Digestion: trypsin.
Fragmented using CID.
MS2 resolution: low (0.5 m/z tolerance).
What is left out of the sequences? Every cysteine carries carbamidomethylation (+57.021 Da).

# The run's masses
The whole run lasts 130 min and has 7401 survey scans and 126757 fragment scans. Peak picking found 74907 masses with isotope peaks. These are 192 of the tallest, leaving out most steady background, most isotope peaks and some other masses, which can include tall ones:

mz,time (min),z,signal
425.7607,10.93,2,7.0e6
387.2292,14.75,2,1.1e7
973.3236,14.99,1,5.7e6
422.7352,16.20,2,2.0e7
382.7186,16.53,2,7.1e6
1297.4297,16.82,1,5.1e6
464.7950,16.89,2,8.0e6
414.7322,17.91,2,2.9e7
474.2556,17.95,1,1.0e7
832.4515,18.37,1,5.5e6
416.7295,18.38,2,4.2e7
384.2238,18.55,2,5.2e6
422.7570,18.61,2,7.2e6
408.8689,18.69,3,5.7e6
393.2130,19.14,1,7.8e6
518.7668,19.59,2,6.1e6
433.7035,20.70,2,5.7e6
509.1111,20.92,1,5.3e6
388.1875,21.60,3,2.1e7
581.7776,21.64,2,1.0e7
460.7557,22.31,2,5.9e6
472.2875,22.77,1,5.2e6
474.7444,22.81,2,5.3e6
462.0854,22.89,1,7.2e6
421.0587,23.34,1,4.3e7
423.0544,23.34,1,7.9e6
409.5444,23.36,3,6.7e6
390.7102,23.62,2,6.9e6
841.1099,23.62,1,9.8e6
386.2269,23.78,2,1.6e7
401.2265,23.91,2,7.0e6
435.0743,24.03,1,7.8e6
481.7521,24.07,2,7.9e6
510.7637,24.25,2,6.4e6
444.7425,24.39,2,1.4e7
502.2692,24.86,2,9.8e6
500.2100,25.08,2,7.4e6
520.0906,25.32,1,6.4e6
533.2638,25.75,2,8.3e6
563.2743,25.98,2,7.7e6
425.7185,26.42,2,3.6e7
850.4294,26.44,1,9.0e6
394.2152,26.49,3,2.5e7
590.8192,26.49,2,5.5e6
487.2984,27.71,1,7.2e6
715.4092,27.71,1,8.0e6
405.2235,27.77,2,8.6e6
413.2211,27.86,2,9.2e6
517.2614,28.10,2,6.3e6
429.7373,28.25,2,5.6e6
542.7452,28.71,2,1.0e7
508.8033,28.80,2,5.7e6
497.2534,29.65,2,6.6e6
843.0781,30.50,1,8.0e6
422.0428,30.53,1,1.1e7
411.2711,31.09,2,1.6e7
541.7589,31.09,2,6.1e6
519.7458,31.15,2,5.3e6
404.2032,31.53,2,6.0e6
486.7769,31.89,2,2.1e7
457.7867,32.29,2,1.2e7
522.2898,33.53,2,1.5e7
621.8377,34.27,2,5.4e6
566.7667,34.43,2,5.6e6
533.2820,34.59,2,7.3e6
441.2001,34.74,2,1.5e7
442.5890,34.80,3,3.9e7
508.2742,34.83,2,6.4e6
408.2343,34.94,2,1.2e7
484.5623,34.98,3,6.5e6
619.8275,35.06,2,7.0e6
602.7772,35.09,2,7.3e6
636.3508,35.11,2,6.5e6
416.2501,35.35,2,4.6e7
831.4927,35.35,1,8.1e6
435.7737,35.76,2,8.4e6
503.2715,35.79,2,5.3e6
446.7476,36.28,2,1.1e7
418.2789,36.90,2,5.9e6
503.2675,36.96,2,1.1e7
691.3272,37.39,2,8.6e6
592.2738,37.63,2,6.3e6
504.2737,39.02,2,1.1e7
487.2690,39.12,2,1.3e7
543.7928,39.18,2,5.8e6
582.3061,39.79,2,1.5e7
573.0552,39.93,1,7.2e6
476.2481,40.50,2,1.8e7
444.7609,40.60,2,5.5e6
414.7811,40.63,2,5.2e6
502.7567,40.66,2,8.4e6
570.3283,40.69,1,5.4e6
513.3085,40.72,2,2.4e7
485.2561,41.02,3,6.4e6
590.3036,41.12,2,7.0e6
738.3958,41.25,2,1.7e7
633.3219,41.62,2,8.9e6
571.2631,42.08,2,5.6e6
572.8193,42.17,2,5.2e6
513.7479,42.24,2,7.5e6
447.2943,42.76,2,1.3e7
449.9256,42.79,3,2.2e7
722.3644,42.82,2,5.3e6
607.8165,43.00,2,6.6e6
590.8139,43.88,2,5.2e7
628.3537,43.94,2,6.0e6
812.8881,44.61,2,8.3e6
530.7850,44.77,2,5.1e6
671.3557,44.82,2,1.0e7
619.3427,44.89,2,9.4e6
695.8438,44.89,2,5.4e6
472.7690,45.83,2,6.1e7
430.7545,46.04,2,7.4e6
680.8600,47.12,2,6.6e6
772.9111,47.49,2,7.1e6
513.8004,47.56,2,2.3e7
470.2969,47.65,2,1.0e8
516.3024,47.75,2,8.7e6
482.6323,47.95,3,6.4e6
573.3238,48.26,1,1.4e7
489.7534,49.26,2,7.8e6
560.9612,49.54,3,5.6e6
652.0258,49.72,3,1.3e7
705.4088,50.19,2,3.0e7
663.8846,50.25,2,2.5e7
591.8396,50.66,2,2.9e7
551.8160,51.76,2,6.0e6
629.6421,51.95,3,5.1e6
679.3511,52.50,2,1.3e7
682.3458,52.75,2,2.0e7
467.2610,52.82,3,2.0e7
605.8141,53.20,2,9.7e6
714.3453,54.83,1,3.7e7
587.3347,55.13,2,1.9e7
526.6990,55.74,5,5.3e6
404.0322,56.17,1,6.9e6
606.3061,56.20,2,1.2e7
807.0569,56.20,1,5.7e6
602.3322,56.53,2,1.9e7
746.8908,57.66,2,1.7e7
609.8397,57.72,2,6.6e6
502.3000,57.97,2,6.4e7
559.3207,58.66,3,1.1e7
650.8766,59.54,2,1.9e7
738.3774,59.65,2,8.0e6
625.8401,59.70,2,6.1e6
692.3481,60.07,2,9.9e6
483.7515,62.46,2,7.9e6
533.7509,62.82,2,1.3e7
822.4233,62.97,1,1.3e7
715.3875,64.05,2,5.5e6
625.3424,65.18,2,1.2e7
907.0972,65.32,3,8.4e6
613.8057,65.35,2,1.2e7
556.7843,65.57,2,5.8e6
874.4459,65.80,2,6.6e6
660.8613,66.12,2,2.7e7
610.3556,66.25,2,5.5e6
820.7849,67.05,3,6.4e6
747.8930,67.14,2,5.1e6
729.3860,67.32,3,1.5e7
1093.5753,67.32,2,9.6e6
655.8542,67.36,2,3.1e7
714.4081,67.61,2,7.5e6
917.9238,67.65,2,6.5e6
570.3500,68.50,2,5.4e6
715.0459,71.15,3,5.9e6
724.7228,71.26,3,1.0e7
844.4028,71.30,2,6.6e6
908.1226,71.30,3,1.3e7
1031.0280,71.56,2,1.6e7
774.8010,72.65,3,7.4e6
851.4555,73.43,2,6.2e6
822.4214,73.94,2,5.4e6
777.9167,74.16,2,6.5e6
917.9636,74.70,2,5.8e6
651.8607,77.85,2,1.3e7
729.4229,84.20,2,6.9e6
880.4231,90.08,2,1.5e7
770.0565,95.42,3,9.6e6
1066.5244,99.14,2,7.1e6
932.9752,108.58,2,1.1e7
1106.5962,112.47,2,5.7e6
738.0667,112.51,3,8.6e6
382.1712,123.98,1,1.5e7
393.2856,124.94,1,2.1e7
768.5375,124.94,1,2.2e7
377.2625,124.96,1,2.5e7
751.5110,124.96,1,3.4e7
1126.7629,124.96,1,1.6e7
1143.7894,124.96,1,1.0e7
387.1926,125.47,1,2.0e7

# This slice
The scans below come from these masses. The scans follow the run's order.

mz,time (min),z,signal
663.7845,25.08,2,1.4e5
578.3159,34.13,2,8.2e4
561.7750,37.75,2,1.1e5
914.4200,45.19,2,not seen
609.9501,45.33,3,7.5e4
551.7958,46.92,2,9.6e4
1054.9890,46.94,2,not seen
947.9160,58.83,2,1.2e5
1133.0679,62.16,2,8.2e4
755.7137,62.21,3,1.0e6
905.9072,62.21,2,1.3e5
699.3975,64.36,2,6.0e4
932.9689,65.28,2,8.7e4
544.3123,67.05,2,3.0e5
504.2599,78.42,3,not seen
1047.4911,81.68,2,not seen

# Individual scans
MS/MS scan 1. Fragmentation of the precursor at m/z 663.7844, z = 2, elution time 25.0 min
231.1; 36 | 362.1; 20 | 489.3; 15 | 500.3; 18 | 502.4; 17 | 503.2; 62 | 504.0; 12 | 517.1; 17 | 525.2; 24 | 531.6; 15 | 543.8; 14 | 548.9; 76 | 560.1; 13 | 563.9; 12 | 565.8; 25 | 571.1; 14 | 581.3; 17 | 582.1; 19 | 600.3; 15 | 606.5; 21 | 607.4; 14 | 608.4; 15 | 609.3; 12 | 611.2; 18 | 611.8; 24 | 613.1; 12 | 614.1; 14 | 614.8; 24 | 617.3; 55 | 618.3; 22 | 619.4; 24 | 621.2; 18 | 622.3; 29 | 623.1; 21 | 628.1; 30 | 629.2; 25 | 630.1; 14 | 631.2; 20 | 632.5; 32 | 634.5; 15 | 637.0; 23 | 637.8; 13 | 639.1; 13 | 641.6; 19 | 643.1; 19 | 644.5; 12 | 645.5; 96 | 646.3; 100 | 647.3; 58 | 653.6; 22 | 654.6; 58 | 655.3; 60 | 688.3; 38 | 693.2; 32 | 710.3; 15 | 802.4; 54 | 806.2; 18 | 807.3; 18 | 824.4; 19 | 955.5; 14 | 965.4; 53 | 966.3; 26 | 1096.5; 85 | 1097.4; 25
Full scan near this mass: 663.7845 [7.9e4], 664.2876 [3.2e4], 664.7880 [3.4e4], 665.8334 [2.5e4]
Peak annotations:
503.2  y5
617.3  y6 +N
688.3  y7 +A
802.4  y8 +N
965.4  y9 +Y
1096.5  y10 +M
548.9  y10²⁺
231.1  b2 +TE
362.1  b3 +M
525.2  b4 +Y
710.3  b6 +NA
824.4  b7 +N
621.2  b5-H2O
693.2  b6-NH3
806.2  b7-H2O
611.2  a5
654.6  precursor-H2O²⁺
504.0  y5+i
618.3  y6+i
966.3  y9+i
1097.4  y10+i
Rank 1: TEMYNANPDGSK
P(correct): 99%
Alternatives: n/a

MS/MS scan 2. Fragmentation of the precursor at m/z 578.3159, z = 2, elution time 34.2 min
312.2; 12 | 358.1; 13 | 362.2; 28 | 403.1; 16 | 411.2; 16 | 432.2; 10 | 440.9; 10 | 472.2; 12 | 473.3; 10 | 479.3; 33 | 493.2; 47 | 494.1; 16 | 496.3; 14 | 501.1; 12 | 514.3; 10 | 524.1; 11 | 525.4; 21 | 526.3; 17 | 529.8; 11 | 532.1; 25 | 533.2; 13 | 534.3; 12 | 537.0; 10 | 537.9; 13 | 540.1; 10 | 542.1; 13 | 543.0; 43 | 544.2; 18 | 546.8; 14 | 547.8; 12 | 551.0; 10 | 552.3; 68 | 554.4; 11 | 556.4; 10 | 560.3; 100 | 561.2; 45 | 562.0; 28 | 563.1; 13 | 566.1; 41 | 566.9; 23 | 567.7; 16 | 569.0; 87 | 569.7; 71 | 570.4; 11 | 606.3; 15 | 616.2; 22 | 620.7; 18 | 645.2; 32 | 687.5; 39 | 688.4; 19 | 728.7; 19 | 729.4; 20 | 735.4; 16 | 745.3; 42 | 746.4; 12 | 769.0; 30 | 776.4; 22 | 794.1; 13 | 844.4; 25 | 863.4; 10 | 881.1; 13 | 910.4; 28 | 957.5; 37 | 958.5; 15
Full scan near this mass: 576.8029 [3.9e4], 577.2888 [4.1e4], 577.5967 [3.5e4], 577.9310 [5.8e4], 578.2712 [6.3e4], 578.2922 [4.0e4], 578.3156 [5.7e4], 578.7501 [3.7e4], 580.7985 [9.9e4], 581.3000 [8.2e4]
Peak annotations:
501.1  y4
616.2  y5 +D
745.3  y6 +E
844.4  y7 +V
957.5  y8 +L
479.3  y8²⁺
312.2  b3 +VVL
411.2  b4 +V
863.4  b8-NH3
569.0  precursor-H2O²⁺
746.4  y6+i
958.5  y8+i
Rank 1: VVLVEDPQEK
P(correct): 80%
Alternatives: n/a

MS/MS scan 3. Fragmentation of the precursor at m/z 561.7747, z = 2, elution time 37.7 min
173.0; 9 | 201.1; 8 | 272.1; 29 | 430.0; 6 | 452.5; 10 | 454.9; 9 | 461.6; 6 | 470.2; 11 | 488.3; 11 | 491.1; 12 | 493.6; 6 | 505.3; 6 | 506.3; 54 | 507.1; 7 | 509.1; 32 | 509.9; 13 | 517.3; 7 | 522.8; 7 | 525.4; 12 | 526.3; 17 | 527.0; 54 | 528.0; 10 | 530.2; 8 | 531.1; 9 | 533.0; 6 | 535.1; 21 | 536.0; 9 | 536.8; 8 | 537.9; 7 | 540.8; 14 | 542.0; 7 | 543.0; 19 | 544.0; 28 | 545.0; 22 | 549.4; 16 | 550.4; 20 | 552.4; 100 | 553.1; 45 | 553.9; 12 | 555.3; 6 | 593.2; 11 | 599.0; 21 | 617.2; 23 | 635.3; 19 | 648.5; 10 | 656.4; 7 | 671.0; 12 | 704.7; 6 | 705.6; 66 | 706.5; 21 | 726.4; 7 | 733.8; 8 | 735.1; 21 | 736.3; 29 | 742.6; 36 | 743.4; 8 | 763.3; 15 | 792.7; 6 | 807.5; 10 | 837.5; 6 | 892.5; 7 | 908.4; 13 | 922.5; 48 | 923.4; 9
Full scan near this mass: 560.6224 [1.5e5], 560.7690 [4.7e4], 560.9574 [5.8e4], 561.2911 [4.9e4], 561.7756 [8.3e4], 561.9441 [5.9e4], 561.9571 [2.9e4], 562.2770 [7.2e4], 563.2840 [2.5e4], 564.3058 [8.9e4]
Peak annotations:
506.3  y4
635.3  y5 +E
736.3  y6 +T
807.5  y7 +A
922.5  y8 +D
201.1  b2 +SI
617.2  b6
470.2  b5-H2O
173.0  a2
488.3  b5 or y4-H2O
552.4  precursor-H2O²⁺
507.1  y4+i
923.4  y8+i
Rank 1: SIDATEPSFR
P(correct): 85%
Alternatives: n/a

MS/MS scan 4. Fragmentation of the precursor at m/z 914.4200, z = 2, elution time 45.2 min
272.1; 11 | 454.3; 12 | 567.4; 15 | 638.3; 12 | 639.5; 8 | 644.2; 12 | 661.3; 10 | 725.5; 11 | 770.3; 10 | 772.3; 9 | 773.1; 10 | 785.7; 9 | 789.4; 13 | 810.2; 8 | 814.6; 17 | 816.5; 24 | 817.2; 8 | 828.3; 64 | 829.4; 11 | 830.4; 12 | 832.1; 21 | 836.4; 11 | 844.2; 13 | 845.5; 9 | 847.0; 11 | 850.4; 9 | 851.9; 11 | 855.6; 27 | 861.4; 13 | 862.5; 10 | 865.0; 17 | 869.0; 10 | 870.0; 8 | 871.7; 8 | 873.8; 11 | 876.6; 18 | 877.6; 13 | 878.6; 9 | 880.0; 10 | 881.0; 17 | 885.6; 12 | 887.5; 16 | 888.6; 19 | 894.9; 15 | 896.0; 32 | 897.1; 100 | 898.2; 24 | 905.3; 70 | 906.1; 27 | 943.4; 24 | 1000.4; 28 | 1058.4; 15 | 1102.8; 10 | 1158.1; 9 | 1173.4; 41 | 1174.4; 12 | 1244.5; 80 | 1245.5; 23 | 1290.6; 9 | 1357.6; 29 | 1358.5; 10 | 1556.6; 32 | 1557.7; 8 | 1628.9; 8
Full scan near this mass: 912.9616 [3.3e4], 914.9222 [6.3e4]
Peak annotations:
272.1  y2 +PR
644.2  y6
828.3  y8 +PS
943.4  y9 +D
1058.4  y10 +D
1173.4  y11 +D
1244.5  y12 +A
1357.6  y13 +L
1557.7  y15 +SL
850.4  y17²⁺ +AA
770.3  b8
1000.4  b10 +DD
1556.6  b16
454.3  b5-NH3
567.4  b6-NH3
638.3  b7-NH3
905.3  precursor-H2O²⁺
829.4  y8+i
1174.4  y11+i
1245.5  y12+i
1358.5  y13+i
Rank 1: QAASLLADDDPSDDAAPR
P(correct): 99%
Alternatives: n/a

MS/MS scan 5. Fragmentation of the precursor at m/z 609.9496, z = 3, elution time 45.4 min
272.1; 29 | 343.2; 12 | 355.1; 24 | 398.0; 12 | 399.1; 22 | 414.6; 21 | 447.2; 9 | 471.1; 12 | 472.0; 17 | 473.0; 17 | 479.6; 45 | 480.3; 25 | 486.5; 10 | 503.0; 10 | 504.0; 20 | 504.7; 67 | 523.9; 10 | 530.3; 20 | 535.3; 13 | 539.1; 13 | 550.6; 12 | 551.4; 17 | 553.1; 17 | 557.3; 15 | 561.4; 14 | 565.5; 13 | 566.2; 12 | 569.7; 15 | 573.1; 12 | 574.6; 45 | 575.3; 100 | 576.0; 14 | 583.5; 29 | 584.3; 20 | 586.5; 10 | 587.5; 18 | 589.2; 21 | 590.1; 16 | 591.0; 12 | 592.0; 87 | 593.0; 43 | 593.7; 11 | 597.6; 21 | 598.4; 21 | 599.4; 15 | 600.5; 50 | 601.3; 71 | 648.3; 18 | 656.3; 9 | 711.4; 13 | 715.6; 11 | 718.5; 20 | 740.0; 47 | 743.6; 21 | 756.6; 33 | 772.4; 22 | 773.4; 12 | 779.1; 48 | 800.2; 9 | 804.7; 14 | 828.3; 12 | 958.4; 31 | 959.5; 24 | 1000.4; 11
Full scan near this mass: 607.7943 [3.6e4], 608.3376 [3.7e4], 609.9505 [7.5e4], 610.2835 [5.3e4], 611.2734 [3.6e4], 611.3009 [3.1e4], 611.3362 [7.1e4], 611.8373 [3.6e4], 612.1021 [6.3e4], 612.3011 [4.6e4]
The same neutral mass as scan 4, at another charge and at about the same time. The peaks in common include scan 4's b10, y2 and y8.
Peak annotations:
272.1  y2 +PR
343.2  y3 +A
828.3  y8
587.5  y11²⁺ +DDD
1000.4  b10
743.6  b15²⁺
779.1  b16²⁺ +A
Rank 1: QAASLLADDDPSDDAAPR
P(correct): 90%
Alternatives: n/a

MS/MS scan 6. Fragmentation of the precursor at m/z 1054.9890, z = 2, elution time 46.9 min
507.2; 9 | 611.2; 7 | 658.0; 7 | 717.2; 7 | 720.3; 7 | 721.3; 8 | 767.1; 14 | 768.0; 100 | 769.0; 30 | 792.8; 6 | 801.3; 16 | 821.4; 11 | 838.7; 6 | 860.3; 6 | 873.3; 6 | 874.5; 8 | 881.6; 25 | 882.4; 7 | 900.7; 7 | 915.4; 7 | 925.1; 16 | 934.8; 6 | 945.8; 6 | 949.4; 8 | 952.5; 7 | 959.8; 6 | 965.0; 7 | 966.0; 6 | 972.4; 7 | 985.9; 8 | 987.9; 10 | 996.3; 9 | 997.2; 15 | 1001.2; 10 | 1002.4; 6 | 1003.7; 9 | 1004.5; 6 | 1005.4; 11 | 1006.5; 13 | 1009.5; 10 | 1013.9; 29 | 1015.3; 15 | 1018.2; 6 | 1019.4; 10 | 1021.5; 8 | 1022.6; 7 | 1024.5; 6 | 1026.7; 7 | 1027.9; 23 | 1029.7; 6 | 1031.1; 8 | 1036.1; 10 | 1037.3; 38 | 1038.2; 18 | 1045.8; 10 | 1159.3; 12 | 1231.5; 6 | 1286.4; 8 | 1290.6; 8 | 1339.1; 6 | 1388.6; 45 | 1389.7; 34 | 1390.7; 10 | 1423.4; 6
Peak annotations:
949.4  y10
1388.6  y14
881.6  y17²⁺ +PYL
925.1  y18²⁺ +S
720.3  b6
1159.3  b10
1286.4  b12-NH3
1045.8  precursor-H2O²⁺
1389.7  y14+i
Rank 1: VCSPYLPENVSGGTSAANER picked at isotope +1
P(correct): 50%
Alternatives: n/a

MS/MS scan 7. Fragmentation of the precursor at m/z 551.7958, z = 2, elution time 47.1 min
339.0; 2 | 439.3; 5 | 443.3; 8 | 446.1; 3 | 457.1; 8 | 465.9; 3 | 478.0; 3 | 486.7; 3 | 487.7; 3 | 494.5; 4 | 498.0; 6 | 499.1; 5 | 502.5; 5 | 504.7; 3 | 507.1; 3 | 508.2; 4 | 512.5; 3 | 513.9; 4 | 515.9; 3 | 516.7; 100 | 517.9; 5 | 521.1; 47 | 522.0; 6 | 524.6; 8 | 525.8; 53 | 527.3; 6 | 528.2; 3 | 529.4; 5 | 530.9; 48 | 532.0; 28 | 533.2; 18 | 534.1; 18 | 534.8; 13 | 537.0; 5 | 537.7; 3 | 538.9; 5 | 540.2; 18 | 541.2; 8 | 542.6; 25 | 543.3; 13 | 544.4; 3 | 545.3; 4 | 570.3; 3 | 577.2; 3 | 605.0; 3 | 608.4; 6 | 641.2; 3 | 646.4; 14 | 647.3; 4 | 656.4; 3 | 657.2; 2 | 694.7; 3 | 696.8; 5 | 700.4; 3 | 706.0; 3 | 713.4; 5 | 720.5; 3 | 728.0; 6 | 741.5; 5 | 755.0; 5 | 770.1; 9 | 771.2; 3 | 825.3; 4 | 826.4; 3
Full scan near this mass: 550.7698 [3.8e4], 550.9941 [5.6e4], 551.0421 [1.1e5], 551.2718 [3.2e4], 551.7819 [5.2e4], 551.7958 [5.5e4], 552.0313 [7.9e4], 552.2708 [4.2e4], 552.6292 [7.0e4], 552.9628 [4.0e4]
Peak annotations:
446.1  y4
646.4  y6 +LS
457.1  b6
570.3  b7 +L
542.6  precursor-H2O²⁺
647.3  y6+i
Rank 1: GDAGGVLSAISR
P(correct): 90%
Alternatives: n/a

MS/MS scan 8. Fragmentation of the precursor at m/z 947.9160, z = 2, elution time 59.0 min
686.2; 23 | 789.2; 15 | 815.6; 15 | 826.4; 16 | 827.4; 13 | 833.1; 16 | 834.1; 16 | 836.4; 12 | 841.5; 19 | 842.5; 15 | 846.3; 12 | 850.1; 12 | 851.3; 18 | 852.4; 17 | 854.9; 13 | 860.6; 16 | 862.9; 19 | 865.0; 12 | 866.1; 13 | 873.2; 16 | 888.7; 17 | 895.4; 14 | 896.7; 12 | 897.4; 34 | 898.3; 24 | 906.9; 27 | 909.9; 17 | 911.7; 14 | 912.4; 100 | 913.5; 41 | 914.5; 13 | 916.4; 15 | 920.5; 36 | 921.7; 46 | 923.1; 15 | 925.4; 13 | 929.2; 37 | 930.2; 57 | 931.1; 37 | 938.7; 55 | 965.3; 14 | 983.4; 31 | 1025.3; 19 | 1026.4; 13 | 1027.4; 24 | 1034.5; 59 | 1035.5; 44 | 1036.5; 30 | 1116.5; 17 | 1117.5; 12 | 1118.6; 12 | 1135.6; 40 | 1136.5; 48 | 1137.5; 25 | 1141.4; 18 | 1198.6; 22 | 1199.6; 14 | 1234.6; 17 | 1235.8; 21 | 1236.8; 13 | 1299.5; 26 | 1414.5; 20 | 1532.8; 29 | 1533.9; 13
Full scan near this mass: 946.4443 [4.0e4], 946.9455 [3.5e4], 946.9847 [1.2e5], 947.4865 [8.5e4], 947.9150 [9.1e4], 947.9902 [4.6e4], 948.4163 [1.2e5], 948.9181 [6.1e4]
Peak annotations:
686.2  y6
912.4  y8 +PE
1027.4  y9 +D
1141.4  y10 +N
1198.6  y11 +G
1299.5  y12 +T
1414.5  y13 +D
862.9  y15²⁺ +FY
983.4  b9
895.4  y8-NH3
851.3  b8-NH3
965.3  b9-H2O
938.7  precursor-H2O²⁺
913.5  y8+i
1199.6  y11+i
Rank 1: GLFYDTGNDPEGGYYAR
P(correct): 99%
Alternatives: n/a

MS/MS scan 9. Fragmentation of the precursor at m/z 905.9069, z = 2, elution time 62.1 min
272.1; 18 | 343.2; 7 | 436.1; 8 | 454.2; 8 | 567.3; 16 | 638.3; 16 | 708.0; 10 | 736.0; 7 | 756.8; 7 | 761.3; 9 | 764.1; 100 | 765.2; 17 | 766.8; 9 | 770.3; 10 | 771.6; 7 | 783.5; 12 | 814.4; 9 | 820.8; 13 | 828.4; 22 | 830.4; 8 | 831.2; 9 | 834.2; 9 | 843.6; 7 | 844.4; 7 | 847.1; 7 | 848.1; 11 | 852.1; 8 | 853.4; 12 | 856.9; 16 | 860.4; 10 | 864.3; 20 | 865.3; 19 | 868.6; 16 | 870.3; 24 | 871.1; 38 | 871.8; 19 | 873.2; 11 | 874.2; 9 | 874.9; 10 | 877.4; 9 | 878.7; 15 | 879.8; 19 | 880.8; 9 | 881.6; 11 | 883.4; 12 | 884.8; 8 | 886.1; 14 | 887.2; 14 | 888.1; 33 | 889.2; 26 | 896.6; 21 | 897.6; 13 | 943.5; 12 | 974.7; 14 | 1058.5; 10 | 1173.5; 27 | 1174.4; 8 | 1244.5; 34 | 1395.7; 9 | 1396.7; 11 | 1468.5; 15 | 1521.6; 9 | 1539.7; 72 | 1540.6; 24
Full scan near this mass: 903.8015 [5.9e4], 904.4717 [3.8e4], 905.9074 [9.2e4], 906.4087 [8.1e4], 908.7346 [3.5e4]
Relative to scan 4, the neutral mass is about 17.03 Da lighter. Shared peaks include scan 4's y2, y8, y9, y10, y11 and y12. Moved by the same mass: scan 4's b16 to 1539.7.
Peak annotations:
272.1  y2 +PR
343.2  y3 +A
828.4  y8
943.5  y9 +D
1058.5  y10 +D
1173.5  y11 +D
1244.5  y12 +A
736.0  y14²⁺ +LL
454.2  b5
567.3  b6 +L
638.3  b7 +A
1468.5  b15
1539.7  b16 +A
436.1  b5-H2O
1521.6  b16-H2O
1174.4  y11+i
Rank 1: [-17.0265]-QAASLLADDDPSDDAAPR
P(correct): 99%
Alternatives: n/a

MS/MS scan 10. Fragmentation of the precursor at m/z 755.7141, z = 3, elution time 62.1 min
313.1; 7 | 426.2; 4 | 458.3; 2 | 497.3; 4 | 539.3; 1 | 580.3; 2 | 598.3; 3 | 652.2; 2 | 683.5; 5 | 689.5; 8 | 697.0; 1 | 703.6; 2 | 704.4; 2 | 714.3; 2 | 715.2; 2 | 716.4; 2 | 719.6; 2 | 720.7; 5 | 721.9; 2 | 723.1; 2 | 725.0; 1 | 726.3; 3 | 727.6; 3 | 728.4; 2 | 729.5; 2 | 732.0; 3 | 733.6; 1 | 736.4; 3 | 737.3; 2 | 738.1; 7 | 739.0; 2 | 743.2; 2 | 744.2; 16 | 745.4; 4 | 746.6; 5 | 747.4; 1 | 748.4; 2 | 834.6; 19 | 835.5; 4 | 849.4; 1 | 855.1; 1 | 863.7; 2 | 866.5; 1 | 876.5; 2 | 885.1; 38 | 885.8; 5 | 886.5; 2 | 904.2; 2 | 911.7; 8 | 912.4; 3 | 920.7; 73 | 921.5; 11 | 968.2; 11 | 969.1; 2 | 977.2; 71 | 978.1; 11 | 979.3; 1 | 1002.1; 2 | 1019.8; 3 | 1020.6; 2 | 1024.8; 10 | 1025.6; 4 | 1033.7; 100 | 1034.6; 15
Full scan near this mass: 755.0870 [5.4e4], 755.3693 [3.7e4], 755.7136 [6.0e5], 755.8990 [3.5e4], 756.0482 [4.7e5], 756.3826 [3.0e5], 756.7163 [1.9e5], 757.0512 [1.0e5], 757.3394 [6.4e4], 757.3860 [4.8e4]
Peak annotations:
458.3  y4
834.6  y14²⁺
885.1  y15²⁺ +T
920.7  y16²⁺ +A
977.2  y17²⁺ +L
1033.7  y18²⁺ +L
689.5  y18³⁺
313.1  b3 +AQL
426.2  b4 +L
497.3  b5 +A
598.3  b6 +T
911.7  y16-H2O²⁺
1024.8  y18-H2O²⁺
580.3  b6-H2O
968.2  y17-H2O²⁺ or y17-NH3²⁺
Rank 1: AQLLATFNNYNDTFGHPITK
P(correct): 90%
Alternatives: n/a

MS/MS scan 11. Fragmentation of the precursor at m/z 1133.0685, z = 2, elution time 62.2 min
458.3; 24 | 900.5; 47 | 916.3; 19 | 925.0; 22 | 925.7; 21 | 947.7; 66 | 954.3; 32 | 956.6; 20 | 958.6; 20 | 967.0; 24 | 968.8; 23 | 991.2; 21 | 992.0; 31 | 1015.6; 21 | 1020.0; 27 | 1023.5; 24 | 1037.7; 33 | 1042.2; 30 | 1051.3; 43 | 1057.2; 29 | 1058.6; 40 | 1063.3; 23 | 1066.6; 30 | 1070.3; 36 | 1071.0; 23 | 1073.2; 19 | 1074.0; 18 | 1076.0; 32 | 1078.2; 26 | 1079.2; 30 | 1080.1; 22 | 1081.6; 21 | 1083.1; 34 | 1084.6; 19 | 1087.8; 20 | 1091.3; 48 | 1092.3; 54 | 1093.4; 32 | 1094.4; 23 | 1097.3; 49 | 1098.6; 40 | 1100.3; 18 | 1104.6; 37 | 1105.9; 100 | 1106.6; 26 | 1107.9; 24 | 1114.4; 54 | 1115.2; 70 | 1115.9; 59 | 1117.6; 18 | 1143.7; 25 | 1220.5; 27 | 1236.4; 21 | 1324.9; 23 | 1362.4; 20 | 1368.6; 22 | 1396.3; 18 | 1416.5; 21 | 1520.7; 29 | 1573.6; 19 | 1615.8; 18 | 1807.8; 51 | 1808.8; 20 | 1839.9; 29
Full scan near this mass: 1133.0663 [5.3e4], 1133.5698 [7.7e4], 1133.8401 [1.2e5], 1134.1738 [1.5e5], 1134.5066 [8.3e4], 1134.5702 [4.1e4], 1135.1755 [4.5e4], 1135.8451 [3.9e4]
Peak annotations:
458.3  y4
900.5  y8
1015.6  y9 +D
1520.7  y13
1839.9  y16 +ATF
1807.8  b16
956.6  b9-NH3
1808.8  b16+i
Rank 1: AQLLATFNNYNDTFGHPITK
P(correct): 90%
Alternatives: n/a

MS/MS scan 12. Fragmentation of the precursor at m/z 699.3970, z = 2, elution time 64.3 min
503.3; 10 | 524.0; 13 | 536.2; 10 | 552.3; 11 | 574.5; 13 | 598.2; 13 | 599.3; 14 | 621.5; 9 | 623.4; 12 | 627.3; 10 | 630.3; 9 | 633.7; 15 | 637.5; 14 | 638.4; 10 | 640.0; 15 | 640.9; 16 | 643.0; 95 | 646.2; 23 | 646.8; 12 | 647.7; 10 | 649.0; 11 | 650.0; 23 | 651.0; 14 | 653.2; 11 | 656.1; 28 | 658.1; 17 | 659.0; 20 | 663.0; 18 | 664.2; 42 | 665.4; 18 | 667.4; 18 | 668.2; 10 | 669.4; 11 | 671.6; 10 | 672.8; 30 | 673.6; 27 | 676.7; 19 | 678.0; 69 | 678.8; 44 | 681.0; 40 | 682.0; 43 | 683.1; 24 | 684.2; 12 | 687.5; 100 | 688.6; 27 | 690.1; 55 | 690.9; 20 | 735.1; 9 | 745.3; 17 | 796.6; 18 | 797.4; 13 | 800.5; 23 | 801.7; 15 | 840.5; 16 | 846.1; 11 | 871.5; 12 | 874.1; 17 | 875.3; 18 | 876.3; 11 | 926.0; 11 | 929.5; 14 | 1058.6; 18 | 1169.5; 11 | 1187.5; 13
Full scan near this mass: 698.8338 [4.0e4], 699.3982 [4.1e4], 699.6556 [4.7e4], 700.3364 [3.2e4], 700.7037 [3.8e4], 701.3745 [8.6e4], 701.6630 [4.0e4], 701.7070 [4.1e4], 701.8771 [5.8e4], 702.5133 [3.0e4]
Peak annotations:
630.3  y6
687.5  y7 +G
800.5  y8 +L
929.5  y9 +E
1058.6  y10 +E
1187.5  y11 +E
643.0  y12²⁺ +P
598.2  b5
690.1  precursor-H2O²⁺
688.6  y7+i
Rank 1: LPEEELGGLVTLK
P(correct): 99%
Alternatives: n/a

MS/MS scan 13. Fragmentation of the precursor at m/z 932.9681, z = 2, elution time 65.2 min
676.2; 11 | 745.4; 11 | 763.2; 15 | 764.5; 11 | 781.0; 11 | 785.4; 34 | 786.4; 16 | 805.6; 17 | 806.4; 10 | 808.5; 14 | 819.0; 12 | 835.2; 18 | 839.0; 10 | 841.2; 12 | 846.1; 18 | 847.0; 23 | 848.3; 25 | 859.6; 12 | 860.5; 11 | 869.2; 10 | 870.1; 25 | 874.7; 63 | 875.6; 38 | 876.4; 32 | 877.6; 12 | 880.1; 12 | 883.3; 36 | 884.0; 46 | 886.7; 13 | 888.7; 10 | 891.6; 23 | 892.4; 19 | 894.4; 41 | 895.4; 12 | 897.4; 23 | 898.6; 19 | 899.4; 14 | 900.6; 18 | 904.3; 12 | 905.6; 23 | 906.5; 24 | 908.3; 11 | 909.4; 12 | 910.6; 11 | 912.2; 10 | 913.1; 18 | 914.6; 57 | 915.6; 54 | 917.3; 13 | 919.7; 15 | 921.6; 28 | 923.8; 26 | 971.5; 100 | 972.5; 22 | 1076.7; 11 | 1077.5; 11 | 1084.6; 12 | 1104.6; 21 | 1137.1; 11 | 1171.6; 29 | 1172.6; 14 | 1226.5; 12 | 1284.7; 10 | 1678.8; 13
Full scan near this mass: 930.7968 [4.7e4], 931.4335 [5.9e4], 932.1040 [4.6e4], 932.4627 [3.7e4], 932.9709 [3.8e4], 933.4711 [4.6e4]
Peak annotations:
971.5  y9
1084.6  y10 +I
1171.6  y11 +S
1284.7  y12 +I
894.4  b8
1104.6  b10 +PI
1678.8  b15
676.2  b6-H2O
895.4  b8+i
972.5  y9+i
1172.6  y11+i
Rank 1: SQSDYISIPIEGPYKPA
P(correct): 99%
Alternatives: n/a

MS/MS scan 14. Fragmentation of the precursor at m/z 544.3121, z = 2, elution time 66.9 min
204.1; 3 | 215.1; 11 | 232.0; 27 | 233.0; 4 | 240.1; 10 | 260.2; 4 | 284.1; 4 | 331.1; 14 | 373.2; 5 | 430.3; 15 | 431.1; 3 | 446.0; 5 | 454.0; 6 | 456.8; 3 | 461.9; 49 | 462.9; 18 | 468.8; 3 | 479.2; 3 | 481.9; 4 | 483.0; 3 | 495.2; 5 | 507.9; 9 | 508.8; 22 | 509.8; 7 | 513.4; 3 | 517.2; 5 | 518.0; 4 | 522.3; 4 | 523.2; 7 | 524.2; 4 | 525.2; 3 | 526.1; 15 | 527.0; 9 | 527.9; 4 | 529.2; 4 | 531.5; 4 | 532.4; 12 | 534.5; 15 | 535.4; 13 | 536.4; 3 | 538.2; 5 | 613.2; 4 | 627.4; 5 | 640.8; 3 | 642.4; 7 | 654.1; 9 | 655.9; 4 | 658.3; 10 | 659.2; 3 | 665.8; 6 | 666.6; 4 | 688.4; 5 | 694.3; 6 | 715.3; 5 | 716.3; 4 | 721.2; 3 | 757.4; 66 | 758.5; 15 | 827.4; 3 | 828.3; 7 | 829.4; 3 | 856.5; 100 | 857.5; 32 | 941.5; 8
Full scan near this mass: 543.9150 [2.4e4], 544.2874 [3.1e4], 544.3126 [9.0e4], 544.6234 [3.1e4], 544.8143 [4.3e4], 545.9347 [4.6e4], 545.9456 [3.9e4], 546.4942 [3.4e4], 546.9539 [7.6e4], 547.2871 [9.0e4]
Peak annotations:
260.2  y2 +LK
373.2  y3 +L
430.3  y4 +G
642.4  y6 +VL
757.4  y7 +D
856.5  y8 +V
508.8  y9²⁺ +C
232.0  b2 +AC
331.1  b3 +V
658.3  b6 +DVL
715.3  b7 +G
828.3  b8 +L
941.5  b9 +L
204.1  a2
517.2  a5
431.1  y4+i
659.2  b6+i
758.5  y7+i
829.4  b8+i
857.5  y8+i
Rank 1: ACVDVLGLLK
P(correct): 99%
Alternatives: n/a

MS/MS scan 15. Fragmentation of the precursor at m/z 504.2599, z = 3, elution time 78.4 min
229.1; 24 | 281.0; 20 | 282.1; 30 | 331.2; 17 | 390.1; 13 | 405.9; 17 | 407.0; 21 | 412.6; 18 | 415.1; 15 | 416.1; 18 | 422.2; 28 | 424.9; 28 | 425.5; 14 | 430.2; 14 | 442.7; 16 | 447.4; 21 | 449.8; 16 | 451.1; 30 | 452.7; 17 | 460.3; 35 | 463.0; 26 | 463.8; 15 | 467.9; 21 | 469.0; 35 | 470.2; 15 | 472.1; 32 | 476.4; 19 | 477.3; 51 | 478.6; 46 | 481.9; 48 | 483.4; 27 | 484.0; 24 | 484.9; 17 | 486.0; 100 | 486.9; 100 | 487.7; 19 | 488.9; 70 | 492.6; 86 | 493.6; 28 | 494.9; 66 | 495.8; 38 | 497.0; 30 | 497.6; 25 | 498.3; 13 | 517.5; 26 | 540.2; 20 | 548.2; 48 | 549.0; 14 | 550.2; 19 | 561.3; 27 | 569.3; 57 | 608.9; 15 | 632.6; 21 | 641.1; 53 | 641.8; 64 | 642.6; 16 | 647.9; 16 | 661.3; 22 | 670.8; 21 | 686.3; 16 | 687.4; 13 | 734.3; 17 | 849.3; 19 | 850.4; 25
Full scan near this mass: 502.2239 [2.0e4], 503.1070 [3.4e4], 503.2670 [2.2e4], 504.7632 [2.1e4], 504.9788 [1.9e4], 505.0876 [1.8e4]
Peak annotations:
390.1  y4
477.3  y5 +S
548.2  y6 +A
661.3  y7 +L
331.2  y7²⁺
469.0  y9²⁺ +LY
540.2  y11²⁺ +AA
641.8  y13²⁺ +AM
229.1  b2 +DI
686.3  b7
849.3  b8 +Y
425.5  b8²⁺
481.9  b9²⁺ +L
517.5  b10²⁺ +A
549.0  y6+i
Rank 1: DIAMAALYLASDAGK picked at isotope +1
P(correct): 99%
Alternatives: n/a

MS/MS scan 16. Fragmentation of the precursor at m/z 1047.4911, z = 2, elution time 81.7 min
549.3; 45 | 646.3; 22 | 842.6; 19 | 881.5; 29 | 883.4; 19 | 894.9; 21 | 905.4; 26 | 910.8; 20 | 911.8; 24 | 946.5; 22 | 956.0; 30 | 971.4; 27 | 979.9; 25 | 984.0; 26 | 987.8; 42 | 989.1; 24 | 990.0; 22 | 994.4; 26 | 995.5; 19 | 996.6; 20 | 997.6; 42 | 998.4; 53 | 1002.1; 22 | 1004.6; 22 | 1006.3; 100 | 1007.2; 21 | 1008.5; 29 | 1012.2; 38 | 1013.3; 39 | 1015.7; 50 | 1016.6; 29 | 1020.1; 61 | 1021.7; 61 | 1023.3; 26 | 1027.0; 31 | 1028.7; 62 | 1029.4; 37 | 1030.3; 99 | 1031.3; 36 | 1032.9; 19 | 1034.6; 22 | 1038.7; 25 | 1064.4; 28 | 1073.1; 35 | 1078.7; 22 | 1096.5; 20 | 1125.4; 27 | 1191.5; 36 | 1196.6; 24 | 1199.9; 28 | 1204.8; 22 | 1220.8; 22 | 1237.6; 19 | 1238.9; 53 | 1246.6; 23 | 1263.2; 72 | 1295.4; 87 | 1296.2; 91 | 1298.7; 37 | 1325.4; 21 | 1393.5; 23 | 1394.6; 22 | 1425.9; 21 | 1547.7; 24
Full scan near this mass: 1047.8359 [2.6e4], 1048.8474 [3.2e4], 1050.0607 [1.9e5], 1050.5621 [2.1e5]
Peak annotations:
646.3  y6
1191.5  y11
1393.5  y13 +SD
1547.7  b14
1038.7  precursor-H2O²⁺
1394.6  y13+i
Rank 1: ELCAQVSDAVFEVVEGDAR
P(correct): 30%
Alternatives: n/a

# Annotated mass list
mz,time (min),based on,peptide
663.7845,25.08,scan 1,TEMYNANPDGSK
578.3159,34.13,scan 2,VVLVEDPQEK (uncertain)
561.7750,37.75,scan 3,SIDATEPSFR
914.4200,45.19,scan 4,QAASLLADDDPSDDAAPR
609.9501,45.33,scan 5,QAASLLADDDPSDDAAPR
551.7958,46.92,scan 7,GDAGGVLSAISR
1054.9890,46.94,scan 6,VCSPYLPENVSGGTSAANER picked at isotope +1 (uncertain)
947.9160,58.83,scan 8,GLFYDTGNDPEGGYYAR
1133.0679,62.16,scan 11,AQLLATFNNYNDTFGHPITK
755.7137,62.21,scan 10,AQLLATFNNYNDTFGHPITK
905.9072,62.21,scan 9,[-17.0265]-QAASLLADDDPSDDAAPR
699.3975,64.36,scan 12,LPEEELGGLVTLK
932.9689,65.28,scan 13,SQSDYISIPIEGPYKPA
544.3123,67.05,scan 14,ACVDVLGLLK
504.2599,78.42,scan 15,DIAMAALYLASDAGK picked at isotope +1
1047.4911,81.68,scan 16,ELCAQVSDAVFEVVEGDAR (only a guess)